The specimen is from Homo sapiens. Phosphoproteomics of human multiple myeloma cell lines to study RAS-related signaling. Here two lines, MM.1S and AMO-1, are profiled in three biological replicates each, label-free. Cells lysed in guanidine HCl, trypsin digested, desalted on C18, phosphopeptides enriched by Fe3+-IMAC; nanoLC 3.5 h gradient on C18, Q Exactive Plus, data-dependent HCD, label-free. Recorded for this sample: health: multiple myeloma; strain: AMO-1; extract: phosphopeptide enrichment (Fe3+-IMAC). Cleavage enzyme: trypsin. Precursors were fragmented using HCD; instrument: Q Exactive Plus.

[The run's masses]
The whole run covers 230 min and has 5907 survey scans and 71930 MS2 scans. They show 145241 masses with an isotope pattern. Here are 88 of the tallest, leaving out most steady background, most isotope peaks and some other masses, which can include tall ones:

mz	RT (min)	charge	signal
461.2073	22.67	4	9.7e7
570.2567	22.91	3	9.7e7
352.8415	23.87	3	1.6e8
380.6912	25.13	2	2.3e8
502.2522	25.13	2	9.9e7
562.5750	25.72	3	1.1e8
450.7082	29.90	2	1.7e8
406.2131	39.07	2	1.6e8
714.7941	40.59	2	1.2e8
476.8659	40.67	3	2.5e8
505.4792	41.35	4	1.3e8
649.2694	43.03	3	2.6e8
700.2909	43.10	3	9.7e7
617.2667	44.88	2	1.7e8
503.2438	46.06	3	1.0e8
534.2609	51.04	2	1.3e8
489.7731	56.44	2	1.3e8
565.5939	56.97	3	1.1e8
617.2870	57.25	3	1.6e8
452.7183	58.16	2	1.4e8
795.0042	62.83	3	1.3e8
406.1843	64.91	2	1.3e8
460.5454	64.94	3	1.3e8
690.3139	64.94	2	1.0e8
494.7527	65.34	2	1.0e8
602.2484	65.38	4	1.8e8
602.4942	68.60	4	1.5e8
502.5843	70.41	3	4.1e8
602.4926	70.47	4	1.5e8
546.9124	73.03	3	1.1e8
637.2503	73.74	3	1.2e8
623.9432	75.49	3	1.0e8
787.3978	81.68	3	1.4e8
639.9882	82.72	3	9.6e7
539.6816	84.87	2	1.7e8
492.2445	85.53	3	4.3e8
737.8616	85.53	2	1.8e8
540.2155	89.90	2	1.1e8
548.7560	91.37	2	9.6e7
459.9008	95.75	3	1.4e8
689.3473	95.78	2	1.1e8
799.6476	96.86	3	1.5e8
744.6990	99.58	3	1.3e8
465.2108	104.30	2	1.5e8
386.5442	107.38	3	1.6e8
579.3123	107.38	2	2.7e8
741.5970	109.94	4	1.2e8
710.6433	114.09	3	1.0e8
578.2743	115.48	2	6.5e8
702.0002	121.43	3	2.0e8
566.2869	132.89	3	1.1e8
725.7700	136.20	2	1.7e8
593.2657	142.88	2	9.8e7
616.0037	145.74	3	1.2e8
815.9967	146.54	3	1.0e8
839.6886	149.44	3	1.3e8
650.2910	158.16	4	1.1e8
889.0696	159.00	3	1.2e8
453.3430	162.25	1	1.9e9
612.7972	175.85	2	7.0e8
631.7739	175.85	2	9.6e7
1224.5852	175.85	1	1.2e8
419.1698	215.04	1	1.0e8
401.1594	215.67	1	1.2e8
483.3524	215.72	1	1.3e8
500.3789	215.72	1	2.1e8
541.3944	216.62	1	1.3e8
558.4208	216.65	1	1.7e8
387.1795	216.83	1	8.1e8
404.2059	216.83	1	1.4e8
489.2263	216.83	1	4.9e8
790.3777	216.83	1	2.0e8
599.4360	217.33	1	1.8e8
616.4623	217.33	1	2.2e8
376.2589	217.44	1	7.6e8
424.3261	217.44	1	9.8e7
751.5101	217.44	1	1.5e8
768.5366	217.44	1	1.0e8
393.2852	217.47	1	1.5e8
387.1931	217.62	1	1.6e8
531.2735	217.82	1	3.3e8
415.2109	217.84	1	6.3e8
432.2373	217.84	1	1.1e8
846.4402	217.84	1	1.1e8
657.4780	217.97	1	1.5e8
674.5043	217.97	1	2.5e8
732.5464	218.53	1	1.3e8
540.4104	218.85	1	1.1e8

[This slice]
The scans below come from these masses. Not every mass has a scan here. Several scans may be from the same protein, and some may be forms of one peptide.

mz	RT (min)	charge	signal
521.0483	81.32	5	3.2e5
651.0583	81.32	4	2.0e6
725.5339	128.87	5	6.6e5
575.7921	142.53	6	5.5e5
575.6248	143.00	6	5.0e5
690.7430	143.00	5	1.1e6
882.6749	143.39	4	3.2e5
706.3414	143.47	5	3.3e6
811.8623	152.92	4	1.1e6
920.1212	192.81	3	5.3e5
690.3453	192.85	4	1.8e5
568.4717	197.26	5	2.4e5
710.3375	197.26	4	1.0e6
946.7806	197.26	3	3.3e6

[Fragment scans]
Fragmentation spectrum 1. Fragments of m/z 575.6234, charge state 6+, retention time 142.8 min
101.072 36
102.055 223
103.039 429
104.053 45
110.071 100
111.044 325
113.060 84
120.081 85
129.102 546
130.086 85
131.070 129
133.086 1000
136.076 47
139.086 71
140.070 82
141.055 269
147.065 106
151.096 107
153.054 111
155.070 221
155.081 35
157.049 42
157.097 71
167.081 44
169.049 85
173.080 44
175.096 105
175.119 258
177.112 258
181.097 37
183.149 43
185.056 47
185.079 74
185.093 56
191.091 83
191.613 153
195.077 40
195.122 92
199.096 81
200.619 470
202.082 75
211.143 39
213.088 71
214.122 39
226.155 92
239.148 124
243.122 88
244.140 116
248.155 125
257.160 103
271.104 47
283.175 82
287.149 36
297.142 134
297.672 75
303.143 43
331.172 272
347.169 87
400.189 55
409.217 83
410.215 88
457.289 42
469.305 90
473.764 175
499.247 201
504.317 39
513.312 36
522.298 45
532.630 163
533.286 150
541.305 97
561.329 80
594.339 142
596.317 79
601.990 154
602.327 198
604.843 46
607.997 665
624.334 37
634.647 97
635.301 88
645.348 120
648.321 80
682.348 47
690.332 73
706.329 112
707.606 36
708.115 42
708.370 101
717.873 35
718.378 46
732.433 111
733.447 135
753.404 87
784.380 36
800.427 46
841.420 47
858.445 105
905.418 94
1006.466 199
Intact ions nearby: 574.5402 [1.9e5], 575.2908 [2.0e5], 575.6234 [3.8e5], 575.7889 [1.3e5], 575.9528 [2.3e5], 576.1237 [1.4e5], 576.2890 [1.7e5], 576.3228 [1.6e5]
Assignments: y1 175.12 | y4 533.29 | y5 648.32 | y7 858.45 | y13^3 532.63 | y15^3 608.00 | b2 244.14 | b3 331.17 | b5 541.31 | b11^2 624.33 | y7-NH3 841.42 | b4-H2O 410.22 | a5 513.31 | immonium Q 101.07 | immonium E 102.06 | immonium M 104.05 | immonium H 110.07
First choice: SRSPITTNHRPS(ph)PDPEQRPLRSPLDNMIR at M+1
Confidence in the match: uncertain, 45%
Could also be: SRSPIT(ph)TNHRPSPDPEQRPLRSPLDNMIR at M+1 [outside chance, 15%]; SRSPITT(ph)NHRPSPDPEQRPLRSPLDNMIR at M+1 [outside chance, 10%]; SRSPITTN(deam)HRPS(ph)PDPEQRPLRSPLDNMIR [outside chance, 10%]; other [outside chance, 20%]

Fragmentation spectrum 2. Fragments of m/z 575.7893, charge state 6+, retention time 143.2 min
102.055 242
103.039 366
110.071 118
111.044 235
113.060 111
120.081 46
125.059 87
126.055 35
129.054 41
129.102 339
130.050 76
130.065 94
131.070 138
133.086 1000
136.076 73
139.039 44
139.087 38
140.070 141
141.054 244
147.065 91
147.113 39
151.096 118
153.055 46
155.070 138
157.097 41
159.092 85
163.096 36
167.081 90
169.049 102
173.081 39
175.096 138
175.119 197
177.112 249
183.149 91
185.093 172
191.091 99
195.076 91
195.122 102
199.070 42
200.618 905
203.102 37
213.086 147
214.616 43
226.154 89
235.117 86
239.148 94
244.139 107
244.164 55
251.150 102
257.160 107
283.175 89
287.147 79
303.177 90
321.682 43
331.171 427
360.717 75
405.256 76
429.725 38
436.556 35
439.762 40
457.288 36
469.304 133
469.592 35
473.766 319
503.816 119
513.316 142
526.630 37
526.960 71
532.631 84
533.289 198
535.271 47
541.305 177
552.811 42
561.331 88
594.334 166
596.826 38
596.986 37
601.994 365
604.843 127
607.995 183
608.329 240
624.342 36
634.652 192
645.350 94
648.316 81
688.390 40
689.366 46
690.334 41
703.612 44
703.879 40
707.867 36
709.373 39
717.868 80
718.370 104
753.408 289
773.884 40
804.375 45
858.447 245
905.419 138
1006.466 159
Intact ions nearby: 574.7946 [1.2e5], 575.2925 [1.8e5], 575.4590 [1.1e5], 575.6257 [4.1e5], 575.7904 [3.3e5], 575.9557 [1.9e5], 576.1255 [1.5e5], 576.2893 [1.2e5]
Assignments: y1 175.12 | y4 533.29 | y5 648.32 | b2 244.14 | b3 331.17 | b4^2 214.62 | b5 541.31 | b6^2 321.68 | b8 858.45 | b8^2 429.73 | b17^3 634.65 | b6-H2O 624.34 | b13-H2O^2 707.87 | a3 303.18 | a5 513.32 | immonium E 102.06 | immonium H 110.07
First choice: SRSPITTN(deam)HRPSPDPEQRPLRS(ph)PLDNMIR at M+1
Confidence in the match: outside chance, 20%
Could also be: SRSPITT(ph)NHRPSPDPEQRPLRSPLDNMIR at M+2 [outside chance, 15%]; SRSPITTNHRPS(ph)PDPEQRPLRSPLDNMIR at M+2 [outside chance, 15%]; SRSPITTNHRPSPDPEQRPLRS(ph)PLDNMIR at M+2 [outside chance, 15%]; other [outside chance, 35%]

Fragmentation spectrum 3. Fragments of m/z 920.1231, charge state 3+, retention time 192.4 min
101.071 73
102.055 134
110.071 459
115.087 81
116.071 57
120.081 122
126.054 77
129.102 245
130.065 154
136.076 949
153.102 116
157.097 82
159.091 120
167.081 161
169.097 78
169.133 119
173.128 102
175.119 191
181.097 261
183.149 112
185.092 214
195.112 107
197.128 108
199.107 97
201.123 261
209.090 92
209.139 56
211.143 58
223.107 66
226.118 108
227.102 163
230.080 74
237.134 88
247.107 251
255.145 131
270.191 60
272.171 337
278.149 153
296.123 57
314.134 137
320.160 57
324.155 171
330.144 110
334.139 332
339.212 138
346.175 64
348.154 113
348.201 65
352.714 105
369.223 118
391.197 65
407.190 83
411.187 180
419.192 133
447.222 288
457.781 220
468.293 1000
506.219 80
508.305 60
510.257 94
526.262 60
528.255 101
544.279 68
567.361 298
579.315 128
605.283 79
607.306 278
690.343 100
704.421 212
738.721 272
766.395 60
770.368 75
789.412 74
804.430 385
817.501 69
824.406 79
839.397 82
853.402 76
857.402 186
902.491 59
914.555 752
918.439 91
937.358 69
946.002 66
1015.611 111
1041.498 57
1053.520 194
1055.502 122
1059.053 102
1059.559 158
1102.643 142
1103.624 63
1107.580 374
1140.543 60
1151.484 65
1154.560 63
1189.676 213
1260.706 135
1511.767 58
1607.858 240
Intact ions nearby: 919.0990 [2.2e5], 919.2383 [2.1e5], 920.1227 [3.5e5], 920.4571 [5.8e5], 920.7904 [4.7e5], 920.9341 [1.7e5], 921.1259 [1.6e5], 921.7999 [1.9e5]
Assignments: y1 175.12 | y2 272.17 | y4 468.29 | y5 567.36 | y6 704.42 | y6^2 352.71 | y7 817.50 | y8 914.56 | y8^2 457.78 | y9 1015.61 | y9^2 508.31 | y10 1102.64 | y11 1189.68 | y12 1260.71 | y15 1607.86 | y15^2 804.43 | y17^2 902.49 | y18^2 946.00 | y20^2 1059.05 | y21^2 1107.58 | b2 201.12 | y2-NH3 255.15 | b3-H2O 346.18 | b4-H3PO4 447.22 | b5-H3PO4 544.28 | b7-H3PO4 770.37 | b8-H3PO4 857.40 | b10-H3PO4 1053.52 | a2 173.13 | internal-SP-CO 157.10 | internal-SP-H2O 167.08 | internal-PV-CO 169.13 | internal-TP-H2O 181.10 | internal-PL-CO 183.15 | internal-SP 185.09 | internal-PP 195.11 | internal-PV 197.13 | internal-TP 199.11 | internal-PE-H2O 209.09 | internal-HV-CO 209.14 | internal-PL 211.14 | internal-PE 227.10 | internal-HV 237.13 | internal-PES-H2O 296.12 | internal-PES 314.13 | internal-PPE 324.16 | internal-PSY-H2O 330.14 | internal-PSY 348.15 | internal-PLH 348.20 | internal-PPES 411.19 | internal-PSYA 419.19 | internal-PESPV 510.26 | internal-PPESPV 607.31 | immonium E 102.06 | immonium H 110.07 | immonium Y 136.08 | y20^2 iso1 1059.56
First choice: ISYT(ph)PPESPVPSYASSTPLHVPVPR
Confidence in the match: probable, 95%

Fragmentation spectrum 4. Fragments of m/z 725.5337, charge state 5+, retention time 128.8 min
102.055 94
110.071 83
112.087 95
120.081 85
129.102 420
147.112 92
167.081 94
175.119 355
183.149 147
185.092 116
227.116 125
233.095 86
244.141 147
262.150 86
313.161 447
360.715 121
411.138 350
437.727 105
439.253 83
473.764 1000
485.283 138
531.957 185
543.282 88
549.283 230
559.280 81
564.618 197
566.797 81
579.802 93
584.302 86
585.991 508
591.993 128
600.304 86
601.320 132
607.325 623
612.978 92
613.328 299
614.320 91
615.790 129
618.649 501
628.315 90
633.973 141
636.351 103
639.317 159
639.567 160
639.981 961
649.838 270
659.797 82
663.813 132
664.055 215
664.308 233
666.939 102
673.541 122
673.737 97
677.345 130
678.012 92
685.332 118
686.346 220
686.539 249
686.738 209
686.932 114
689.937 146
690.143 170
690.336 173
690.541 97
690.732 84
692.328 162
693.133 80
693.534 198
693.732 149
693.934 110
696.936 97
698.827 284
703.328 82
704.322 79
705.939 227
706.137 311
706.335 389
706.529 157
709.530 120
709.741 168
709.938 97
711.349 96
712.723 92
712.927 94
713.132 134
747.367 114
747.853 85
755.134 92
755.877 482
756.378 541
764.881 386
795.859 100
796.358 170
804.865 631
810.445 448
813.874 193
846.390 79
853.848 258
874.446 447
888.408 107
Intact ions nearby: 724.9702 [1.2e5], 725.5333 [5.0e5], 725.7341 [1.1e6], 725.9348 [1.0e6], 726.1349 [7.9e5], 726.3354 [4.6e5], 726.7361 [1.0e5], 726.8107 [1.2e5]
Assignments: y1 175.12 | y4 549.28 | y5 664.31 | y7 874.45 | y7^2 437.73 | y13^3 564.62 | y15^3 639.98 | b2 244.14 | b3 411.14 | b10^2 615.79 | b14^2 853.85 | y4-CH4SO 485.28 | y7-CH4SO 810.45 | b2-NH3 227.12 | b3-H3PO4 313.16 | b5-H3PO4^2 262.15 | b10-H3PO4^2 566.80 | b12-H3PO4^2 698.83 | b14-H3PO4^2 804.87 | p-H3PO4^5 705.94 | immonium E 102.06 | immonium H 110.07 | immonium R-NH3 112.09 | p-H3PO4^5 iso1 706.14 | p-H3PO4^5 iso2 706.34
First choice: SRS(ph)PITTNHRPS(ph)PDPEQRPLRS(ph)PLDNM(ox)IR
Confidence in the match: favoured, 80%
Could also be: other [outside chance, 20%]

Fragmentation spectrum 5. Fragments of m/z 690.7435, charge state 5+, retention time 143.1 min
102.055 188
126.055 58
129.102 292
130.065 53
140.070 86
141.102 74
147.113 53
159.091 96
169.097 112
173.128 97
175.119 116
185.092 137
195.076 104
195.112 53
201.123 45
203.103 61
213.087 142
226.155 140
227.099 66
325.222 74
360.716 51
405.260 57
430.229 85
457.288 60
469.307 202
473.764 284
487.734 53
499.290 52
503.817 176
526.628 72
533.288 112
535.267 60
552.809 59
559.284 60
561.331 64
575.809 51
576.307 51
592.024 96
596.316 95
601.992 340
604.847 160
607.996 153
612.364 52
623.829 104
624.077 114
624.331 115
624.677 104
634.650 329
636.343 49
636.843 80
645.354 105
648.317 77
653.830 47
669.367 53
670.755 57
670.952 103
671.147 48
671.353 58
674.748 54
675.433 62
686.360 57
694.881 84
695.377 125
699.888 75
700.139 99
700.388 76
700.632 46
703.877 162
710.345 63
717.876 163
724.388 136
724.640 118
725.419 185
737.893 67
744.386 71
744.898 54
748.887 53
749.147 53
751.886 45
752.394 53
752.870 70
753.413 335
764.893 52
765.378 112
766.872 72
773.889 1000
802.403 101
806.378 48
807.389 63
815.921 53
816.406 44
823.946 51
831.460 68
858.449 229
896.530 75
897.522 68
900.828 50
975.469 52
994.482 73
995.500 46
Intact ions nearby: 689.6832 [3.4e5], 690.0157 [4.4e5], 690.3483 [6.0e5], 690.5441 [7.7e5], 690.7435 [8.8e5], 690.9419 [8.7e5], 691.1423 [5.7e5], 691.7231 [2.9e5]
Assignments: y1 175.12 | y4 533.29 | y5 648.32 | y7 858.45 | b10^2 575.81 | b11^2 624.33 | b14^2 773.89 | b17^3 634.65 | y12-H3PO4^2 725.42 | b14-H2O^2 764.89 | b14-NH3^2 765.38 | p-H3PO4^5 670.95 | internal-ITTN 430.23 | internal-PLRS(ph)PL 744.39 | immonium E 102.06 | b10^2 iso1 576.31 | p-H3PO4^5 iso1 671.15 | p-H3PO4^5 iso2 671.35
First choice: SRSPITTNHRPSPDPEQ(deam)RPLRS(ph)PLDNMIR at M+1
Confidence in the match: uncertain, 40%
Could also be: SRSPITTNHRPSPDPEQRPLRS(ph)PLDNMIR at M+2 [outside chance, 25%]; other [outside chance, 35%]
A deamidated peptide is hard to tell from a heavier isotope of the unmodified one.

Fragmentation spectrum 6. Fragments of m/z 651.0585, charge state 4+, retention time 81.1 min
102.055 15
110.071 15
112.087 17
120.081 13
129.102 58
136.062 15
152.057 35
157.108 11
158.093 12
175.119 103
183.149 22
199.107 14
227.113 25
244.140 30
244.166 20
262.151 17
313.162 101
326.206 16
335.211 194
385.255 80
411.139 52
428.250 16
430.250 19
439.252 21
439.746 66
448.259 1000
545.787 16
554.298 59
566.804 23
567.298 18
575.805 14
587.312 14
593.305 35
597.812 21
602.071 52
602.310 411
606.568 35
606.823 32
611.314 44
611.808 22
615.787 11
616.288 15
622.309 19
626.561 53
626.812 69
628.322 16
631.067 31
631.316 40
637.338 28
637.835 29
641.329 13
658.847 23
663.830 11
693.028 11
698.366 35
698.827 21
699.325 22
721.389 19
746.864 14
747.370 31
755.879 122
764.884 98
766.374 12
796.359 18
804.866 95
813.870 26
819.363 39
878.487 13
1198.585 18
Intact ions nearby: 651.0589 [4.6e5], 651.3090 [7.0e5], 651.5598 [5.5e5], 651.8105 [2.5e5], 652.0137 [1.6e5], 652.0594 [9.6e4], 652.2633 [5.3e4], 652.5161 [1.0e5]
Assignments: y1 175.12 | y3 385.26 | y5^2 335.21 | y7^2 448.26 | y9^2 554.30 | b2 244.14 | b3 411.14 | b10^2 615.79 | y1-H2O 157.11 | y1-NH3 158.09 | y7-NH3 878.49 | y7-H2O^2 439.25 | y7-NH3^2 439.75 | y9-NH3^2 545.79 | y11-H3PO4^2 637.34 | b2-NH3 227.11 | b3-H3PO4 313.16 | b5-H3PO4^2 262.15 | b10-H3PO4^2 566.80 | b12-H3PO4^2 698.83 | b14-H3PO4^2 804.87 | p-H3PO4^4 626.56 | immonium E 102.06 | immonium H 110.07 | immonium R-NH3 112.09 | b10^2 iso1 616.29 | p-H3PO4^4 iso1 626.81 | y11-H3PO4^2 iso1 637.84 | b12-H3PO4^2 iso1 699.33
First choice: SRS(ph)PITTNHRPS(ph)PDPEQRPLR
Confidence in the match: probable, 85%
Could also be: other [outside chance, 15%]

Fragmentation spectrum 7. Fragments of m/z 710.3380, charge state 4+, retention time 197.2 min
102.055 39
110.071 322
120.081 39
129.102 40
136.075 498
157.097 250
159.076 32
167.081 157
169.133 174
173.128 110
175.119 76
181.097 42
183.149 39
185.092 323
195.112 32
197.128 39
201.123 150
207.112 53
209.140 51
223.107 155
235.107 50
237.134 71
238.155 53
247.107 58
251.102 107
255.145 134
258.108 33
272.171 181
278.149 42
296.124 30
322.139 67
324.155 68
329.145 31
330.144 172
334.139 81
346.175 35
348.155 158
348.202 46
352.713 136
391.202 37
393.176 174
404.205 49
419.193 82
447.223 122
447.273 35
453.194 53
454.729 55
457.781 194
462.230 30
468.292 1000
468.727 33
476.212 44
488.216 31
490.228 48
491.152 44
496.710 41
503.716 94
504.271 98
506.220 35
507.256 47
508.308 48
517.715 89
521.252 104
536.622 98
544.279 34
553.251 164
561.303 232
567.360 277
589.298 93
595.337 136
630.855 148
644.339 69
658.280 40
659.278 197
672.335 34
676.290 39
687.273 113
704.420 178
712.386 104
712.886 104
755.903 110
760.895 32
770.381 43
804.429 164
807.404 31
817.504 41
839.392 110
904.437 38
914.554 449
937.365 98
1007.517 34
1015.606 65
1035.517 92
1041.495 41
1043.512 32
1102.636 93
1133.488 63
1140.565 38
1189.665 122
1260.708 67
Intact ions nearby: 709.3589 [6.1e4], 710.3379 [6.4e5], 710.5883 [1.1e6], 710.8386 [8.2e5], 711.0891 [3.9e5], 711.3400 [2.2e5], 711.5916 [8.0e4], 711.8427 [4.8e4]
Relative to scan 3, this peptide measures about 79.98 Da heavier. Recurring here: scan 3's y8, y8^2, y9, y9^2, y10, y11, y12 and y15^2.
Assignments: y1 175.12 | y2 272.17 | y4 468.29 | y5 567.36 | y6 704.42 | y6^2 352.71 | y7 817.50 | y8 914.55 | y8^2 457.78 | y9 1015.61 | y9^2 508.31 | y10 1102.64 | y11 1189.67 | y11^2 595.34 | y12 1260.71 | y12^2 630.86 | y13^2 712.39 | y14^2 755.90 | y14^3 504.27 | y15^2 804.43 | y15^3 536.62 | b2 201.12 | y2-NH3 255.15 | y19-H2O^2 1041.50 | b3-H2O 346.18 | b4-H3PO4 447.22 | b5-H3PO4 544.28 | b8-H3PO4 937.37 | b10-H3PO4 1133.49 | a2 173.13 | internal-PS-CO 157.10 | internal-AS 159.08 | internal-PS-H2O 167.08 | internal-PV-CO 169.13 | internal-PS 185.09 | internal-PP 195.11 | internal-PV 197.13 | internal-YA-CO 207.11 | internal-HV-CO 209.14 | internal-SY-CO 223.11 | internal-YA 235.11 | internal-HV 237.13 | internal-SY 251.10 | internal-SYA 322.14 | internal-PPE 324.16 | internal-PSY-H2O 330.14 | internal-PSY 348.16 | internal-PLH 348.20 | internal-PSYA 419.19 | internal-PLHV 447.27 | internal-PPES(ph) 491.15 | internal-PSYAS 506.22 | internal-PPES(ph)PV 687.27 | immonium E 102.06 | immonium H 110.07 | immonium Y 136.08 | y13^2 iso1 712.89
First choice: ISYT(ph)PPES(ph)PVPSYASSTPLHVPVPR
Confidence in the match: secure, 98%

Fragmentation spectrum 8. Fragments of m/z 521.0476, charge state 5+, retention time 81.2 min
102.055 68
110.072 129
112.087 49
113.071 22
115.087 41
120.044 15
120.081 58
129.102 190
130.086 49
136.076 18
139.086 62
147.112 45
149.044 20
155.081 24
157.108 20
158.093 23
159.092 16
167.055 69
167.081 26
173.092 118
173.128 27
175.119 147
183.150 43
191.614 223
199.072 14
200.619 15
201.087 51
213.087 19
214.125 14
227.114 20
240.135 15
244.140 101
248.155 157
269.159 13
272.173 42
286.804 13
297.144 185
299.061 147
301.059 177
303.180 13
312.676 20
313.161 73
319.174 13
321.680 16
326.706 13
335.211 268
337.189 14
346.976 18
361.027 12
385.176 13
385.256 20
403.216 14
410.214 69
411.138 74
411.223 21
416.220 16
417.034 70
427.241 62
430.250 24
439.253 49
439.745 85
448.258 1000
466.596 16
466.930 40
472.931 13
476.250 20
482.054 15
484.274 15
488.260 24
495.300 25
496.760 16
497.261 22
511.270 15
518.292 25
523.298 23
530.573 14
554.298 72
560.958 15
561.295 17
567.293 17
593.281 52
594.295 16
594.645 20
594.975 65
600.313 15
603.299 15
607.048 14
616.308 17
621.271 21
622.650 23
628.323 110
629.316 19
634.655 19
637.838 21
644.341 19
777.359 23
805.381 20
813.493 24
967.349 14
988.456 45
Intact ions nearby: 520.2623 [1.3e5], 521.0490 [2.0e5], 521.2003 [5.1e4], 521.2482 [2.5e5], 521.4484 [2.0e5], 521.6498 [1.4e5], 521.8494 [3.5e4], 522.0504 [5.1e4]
Same neutral mass as scan 6, at another charge and at about the same time. The peaks in common include scan 6's b2, b3, y1, y3, y5^2, y7^2 and y9^2.
Assignments: y1 175.12 | y3 385.26 | y5^2 335.21 | y7^2 448.26 | y9^2 554.30 | b2 244.14 | b3 411.14 | b5 621.27 | y1-H2O 157.11 | y1-NH3 158.09 | y7-H2O^2 439.25 | y7-NH3^2 439.75 | y8-NH3^2 497.26 | b2-NH3 227.11 | b3-H3PO4 313.16 | b4-H3PO4 410.21 | b5-H3PO4 523.30 | b6-H3PO4^2 312.68 | a5 593.28 | internal-PD 213.09 | internal-QRPL 495.30 | immonium E 102.06 | immonium H 110.07 | immonium R-NH3 112.09
First choice: SRS(ph)PITTNHRPS(ph)PDPEQRPLR
Confidence in the match: favoured, 80%
Could also be: SRS(ph)PITT(ph)NHRPSPDPEQRPLR [outside chance, 10%]; SRS(ph)PIT(ph)TNHRPSPDPEQRPLR [outside chance, 5%]
These differ only in where the modification sits.

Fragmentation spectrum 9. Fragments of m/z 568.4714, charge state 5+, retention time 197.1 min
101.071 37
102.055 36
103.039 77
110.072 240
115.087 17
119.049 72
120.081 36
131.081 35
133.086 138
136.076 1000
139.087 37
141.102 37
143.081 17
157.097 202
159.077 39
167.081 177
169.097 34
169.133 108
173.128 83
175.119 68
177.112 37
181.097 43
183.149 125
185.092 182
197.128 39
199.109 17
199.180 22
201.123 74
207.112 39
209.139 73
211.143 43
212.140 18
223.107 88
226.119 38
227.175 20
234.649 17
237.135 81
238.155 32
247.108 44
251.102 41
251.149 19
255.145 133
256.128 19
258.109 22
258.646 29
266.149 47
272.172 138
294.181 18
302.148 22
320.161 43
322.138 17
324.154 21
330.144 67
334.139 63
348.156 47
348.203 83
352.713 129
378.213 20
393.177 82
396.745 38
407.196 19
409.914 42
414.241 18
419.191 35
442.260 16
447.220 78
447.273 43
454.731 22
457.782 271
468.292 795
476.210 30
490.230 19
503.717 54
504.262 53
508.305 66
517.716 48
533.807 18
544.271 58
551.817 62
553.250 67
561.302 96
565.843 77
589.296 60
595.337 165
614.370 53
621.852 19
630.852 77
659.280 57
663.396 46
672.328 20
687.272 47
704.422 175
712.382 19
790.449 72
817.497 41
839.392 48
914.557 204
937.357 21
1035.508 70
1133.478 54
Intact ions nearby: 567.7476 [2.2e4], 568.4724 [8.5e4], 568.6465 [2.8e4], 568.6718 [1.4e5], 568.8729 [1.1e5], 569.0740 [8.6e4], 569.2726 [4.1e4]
Same neutral mass as scan 7, in a different charge state and at about the same time. Recurring here: that scan's y6^2, y7, y8, y8^2, y9^2, y11^2, y12^2 and y13^2.
Assignments: y1 175.12 | y2 272.17 | y4 468.29 | y4^2 234.65 | y6 704.42 | y6^2 352.71 | y7 817.50 | y8 914.56 | y8^2 457.78 | y9^2 508.31 | y10^2 551.82 | y11^2 595.34 | y12^2 630.85 | y13^2 712.38 | b2 201.12 | y2-NH3 255.15 | y12-H2O^2 621.85 | b4-H3PO4 447.22 | b5-H3PO4 544.27 | b8-H3PO4 937.36 | b10-H3PO4 1133.48 | a2 173.13 | internal-AS-CO 131.08 | internal-PS-CO 157.10 | internal-AS 159.08 | internal-PS-H2O 167.08 | internal-PV-CO 169.13 | internal-TP-H2O 181.10 | internal-PL-CO 183.15 | internal-PS 185.09 | internal-PV 197.13 | internal-TP 199.11 | internal-HV-CO 209.14 | internal-PL 211.14 | internal-SY-CO 223.11 | internal-HV 237.14 | internal-SY 251.10 | internal-LH 251.15 | internal-PVP 294.18 | internal-SYA 322.14 | internal-PPE 324.15 | internal-PSY-H2O 330.14 | internal-PSY 348.16 | internal-PLH 348.20 | internal-PSYA 419.19 | internal-PLHV 447.27 | internal-PPES(ph)PV 687.27 | immonium E 102.06 | immonium H 110.07 | immonium Y 136.08
First choice: ISYT(ph)PPES(ph)PVPSYASSTPLHVPVPR
Confidence in the match: probable, 95%

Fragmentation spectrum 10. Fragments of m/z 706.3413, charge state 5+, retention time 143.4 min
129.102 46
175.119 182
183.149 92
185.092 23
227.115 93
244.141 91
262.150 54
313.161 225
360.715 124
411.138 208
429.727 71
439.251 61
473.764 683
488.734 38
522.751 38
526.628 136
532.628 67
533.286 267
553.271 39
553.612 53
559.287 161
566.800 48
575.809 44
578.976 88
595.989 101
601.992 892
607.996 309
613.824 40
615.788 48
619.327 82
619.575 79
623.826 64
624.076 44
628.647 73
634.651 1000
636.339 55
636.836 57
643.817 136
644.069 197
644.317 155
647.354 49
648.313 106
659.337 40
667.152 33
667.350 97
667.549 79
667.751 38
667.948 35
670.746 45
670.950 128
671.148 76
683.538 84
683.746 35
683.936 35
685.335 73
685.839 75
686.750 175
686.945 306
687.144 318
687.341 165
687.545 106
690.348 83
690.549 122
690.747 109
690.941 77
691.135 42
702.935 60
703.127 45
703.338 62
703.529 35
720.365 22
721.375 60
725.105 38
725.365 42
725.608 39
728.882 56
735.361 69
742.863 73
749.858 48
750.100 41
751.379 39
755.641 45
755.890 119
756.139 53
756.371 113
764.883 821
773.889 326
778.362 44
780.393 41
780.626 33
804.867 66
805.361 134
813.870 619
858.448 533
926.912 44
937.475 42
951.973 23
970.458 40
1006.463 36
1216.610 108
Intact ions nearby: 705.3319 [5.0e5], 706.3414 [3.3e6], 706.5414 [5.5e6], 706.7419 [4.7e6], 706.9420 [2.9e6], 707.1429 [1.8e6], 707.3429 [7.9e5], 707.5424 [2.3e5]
Relative to scan 6, the neutral mass is about 926.47 Da heavier. Recurring here: that scan's b2, b3, b10^2 and y1.
Assignments: y1 175.12 | y4 533.29 | y5 648.31 | y7 858.45 | y7^2 429.73 | y13^3 559.29 | y15^3 634.65 | b2 244.14 | b3 411.14 | b10^2 615.79 | b14^2 813.87 | b16^2 926.91 | y11-H3PO4^2 647.35 | y11-H2O^2 687.34 | b2-NH3 227.12 | b3-H3PO4 313.16 | b5-H3PO4^2 262.15 | b7-H2O 805.36 | b10-H3PO4^2 566.80 | b14-H3PO4^2 764.88 | b14-H2O^2 804.87 | p-H3PO4^5 686.75 | p-NH3^5 702.94 | internal-PS 185.09 | p-H3PO4^5 iso1 686.95 | p-H3PO4^5 iso2 687.14
First choice: SRS(ph)PITTNHRPSPDPEQRPLRS(ph)PLDNMIR
Confidence in the match: probable, 85%
Could also be: other [outside chance, 15%]

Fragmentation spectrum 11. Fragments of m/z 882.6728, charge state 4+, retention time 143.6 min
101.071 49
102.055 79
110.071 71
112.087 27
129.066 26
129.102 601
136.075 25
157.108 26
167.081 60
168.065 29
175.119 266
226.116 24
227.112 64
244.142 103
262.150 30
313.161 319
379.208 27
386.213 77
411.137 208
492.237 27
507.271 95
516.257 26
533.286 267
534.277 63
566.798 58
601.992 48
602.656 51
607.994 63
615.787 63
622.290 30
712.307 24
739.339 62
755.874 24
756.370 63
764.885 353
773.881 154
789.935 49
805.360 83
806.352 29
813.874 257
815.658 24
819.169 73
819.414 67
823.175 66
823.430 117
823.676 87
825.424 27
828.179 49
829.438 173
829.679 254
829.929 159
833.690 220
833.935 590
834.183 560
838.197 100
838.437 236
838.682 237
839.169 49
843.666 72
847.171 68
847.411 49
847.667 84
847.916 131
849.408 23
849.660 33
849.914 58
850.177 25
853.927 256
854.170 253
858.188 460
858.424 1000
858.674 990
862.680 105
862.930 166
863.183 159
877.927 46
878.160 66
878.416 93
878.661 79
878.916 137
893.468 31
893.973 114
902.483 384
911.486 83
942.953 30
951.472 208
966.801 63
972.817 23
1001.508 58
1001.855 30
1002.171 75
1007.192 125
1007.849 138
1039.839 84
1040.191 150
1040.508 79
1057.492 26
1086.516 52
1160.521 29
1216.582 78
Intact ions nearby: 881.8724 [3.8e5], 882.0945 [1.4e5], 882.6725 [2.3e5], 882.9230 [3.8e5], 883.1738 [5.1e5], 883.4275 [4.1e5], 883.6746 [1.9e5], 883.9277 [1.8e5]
The same neutral mass as scan 10, at another charge and at about the same time. Recurring here: that scan's b2, b3, b10^2, b14^2, y1 and y4.
Assignments: y1 175.12 | y4 533.29 | y13^2 838.44 | y15^2 951.47 | y26^3 1039.84 | b2 244.14 | b3 411.14 | b10^2 615.79 | b13^2 756.37 | b14^2 813.87 | y1-H2O 157.11 | y4-NH3 516.26 | y13-NH3^2 829.93 | y15-H3PO4^2 902.48 | y15-NH3^2 942.95 | b2-NH3 227.11 | b3-H3PO4 313.16 | b5-H3PO4^2 262.15 | b7-H2O 805.36 | b7-NH3 806.35 | b10-H3PO4^2 566.80 | b14-H3PO4^2 764.89 | b16-H3PO4^2 877.93 | p-H3PO4^4 858.19 | p-H2O^4 878.16 | p-NH3^4 878.42 | immonium Q 101.07 | immonium E 102.06 | immonium H 110.07 | immonium R-NH3 112.09 | p-NH3^4 iso1 878.66 | p-NH3^4 iso2 878.92
First choice: SRS(ph)PITTNHRPSPDPEQRPLRS(ph)PLDNMIR
Confidence in the match: probable, 85%
Could also be: other [outside chance, 15%]

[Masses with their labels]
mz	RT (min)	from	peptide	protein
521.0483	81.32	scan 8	SRS(ph)PITTNHRPS(ph)PDPEQRPLR (site uncertain)	ETV6
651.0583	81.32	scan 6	SRS(ph)PITTNHRPS(ph)PDPEQRPLR	ETV6
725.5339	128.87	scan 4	SRS(ph)PITTNHRPS(ph)PDPEQRPLRS(ph)PLDNM(ox)IR (uncertain)	ETV6, if the peptide is right
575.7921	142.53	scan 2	SRSPITTN(deam)HRPSPDPEQRPLRS(ph)PLDNMIR at M+1 (only a guess)	ETV6, if the peptide is right
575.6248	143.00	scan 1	SRSPITTNHRPS(ph)PDPEQRPLRSPLDNMIR at M+1 (only a guess)	ETV6, if the peptide is right
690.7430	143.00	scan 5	SRSPITTNHRPSPDPEQ(deam)RPLRS(ph)PLDNMIR at M+1 (only a guess)	ETV6, if the peptide is right
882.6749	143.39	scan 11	SRS(ph)PITTNHRPSPDPEQRPLRS(ph)PLDNMIR	ETV6
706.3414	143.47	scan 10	SRS(ph)PITTNHRPSPDPEQRPLRS(ph)PLDNMIR	ETV6
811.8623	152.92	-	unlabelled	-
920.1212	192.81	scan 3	ISYT(ph)PPESPVPSYASSTPLHVPVPR	ETV6
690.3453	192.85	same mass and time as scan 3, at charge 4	ISYT(ph)PPESPVPSYASSTPLHVPVPR	ETV6
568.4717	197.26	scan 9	ISYT(ph)PPES(ph)PVPSYASSTPLHVPVPR	ETV6
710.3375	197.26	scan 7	ISYT(ph)PPES(ph)PVPSYASSTPLHVPVPR	ETV6
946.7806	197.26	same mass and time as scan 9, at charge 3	ISYT(ph)PPES(ph)PVPSYASSTPLHVPVPR	ETV6

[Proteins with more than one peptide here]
- Scans 3, 6, 7, 8, 9, 10 and 11: 3 peptides of Transcription factor ETV6 (ETV6, P41212). These scans cover residues 15-39 and 182-210 of its 452 residues. Scans 1, 2, 4 and 5 may belong here too.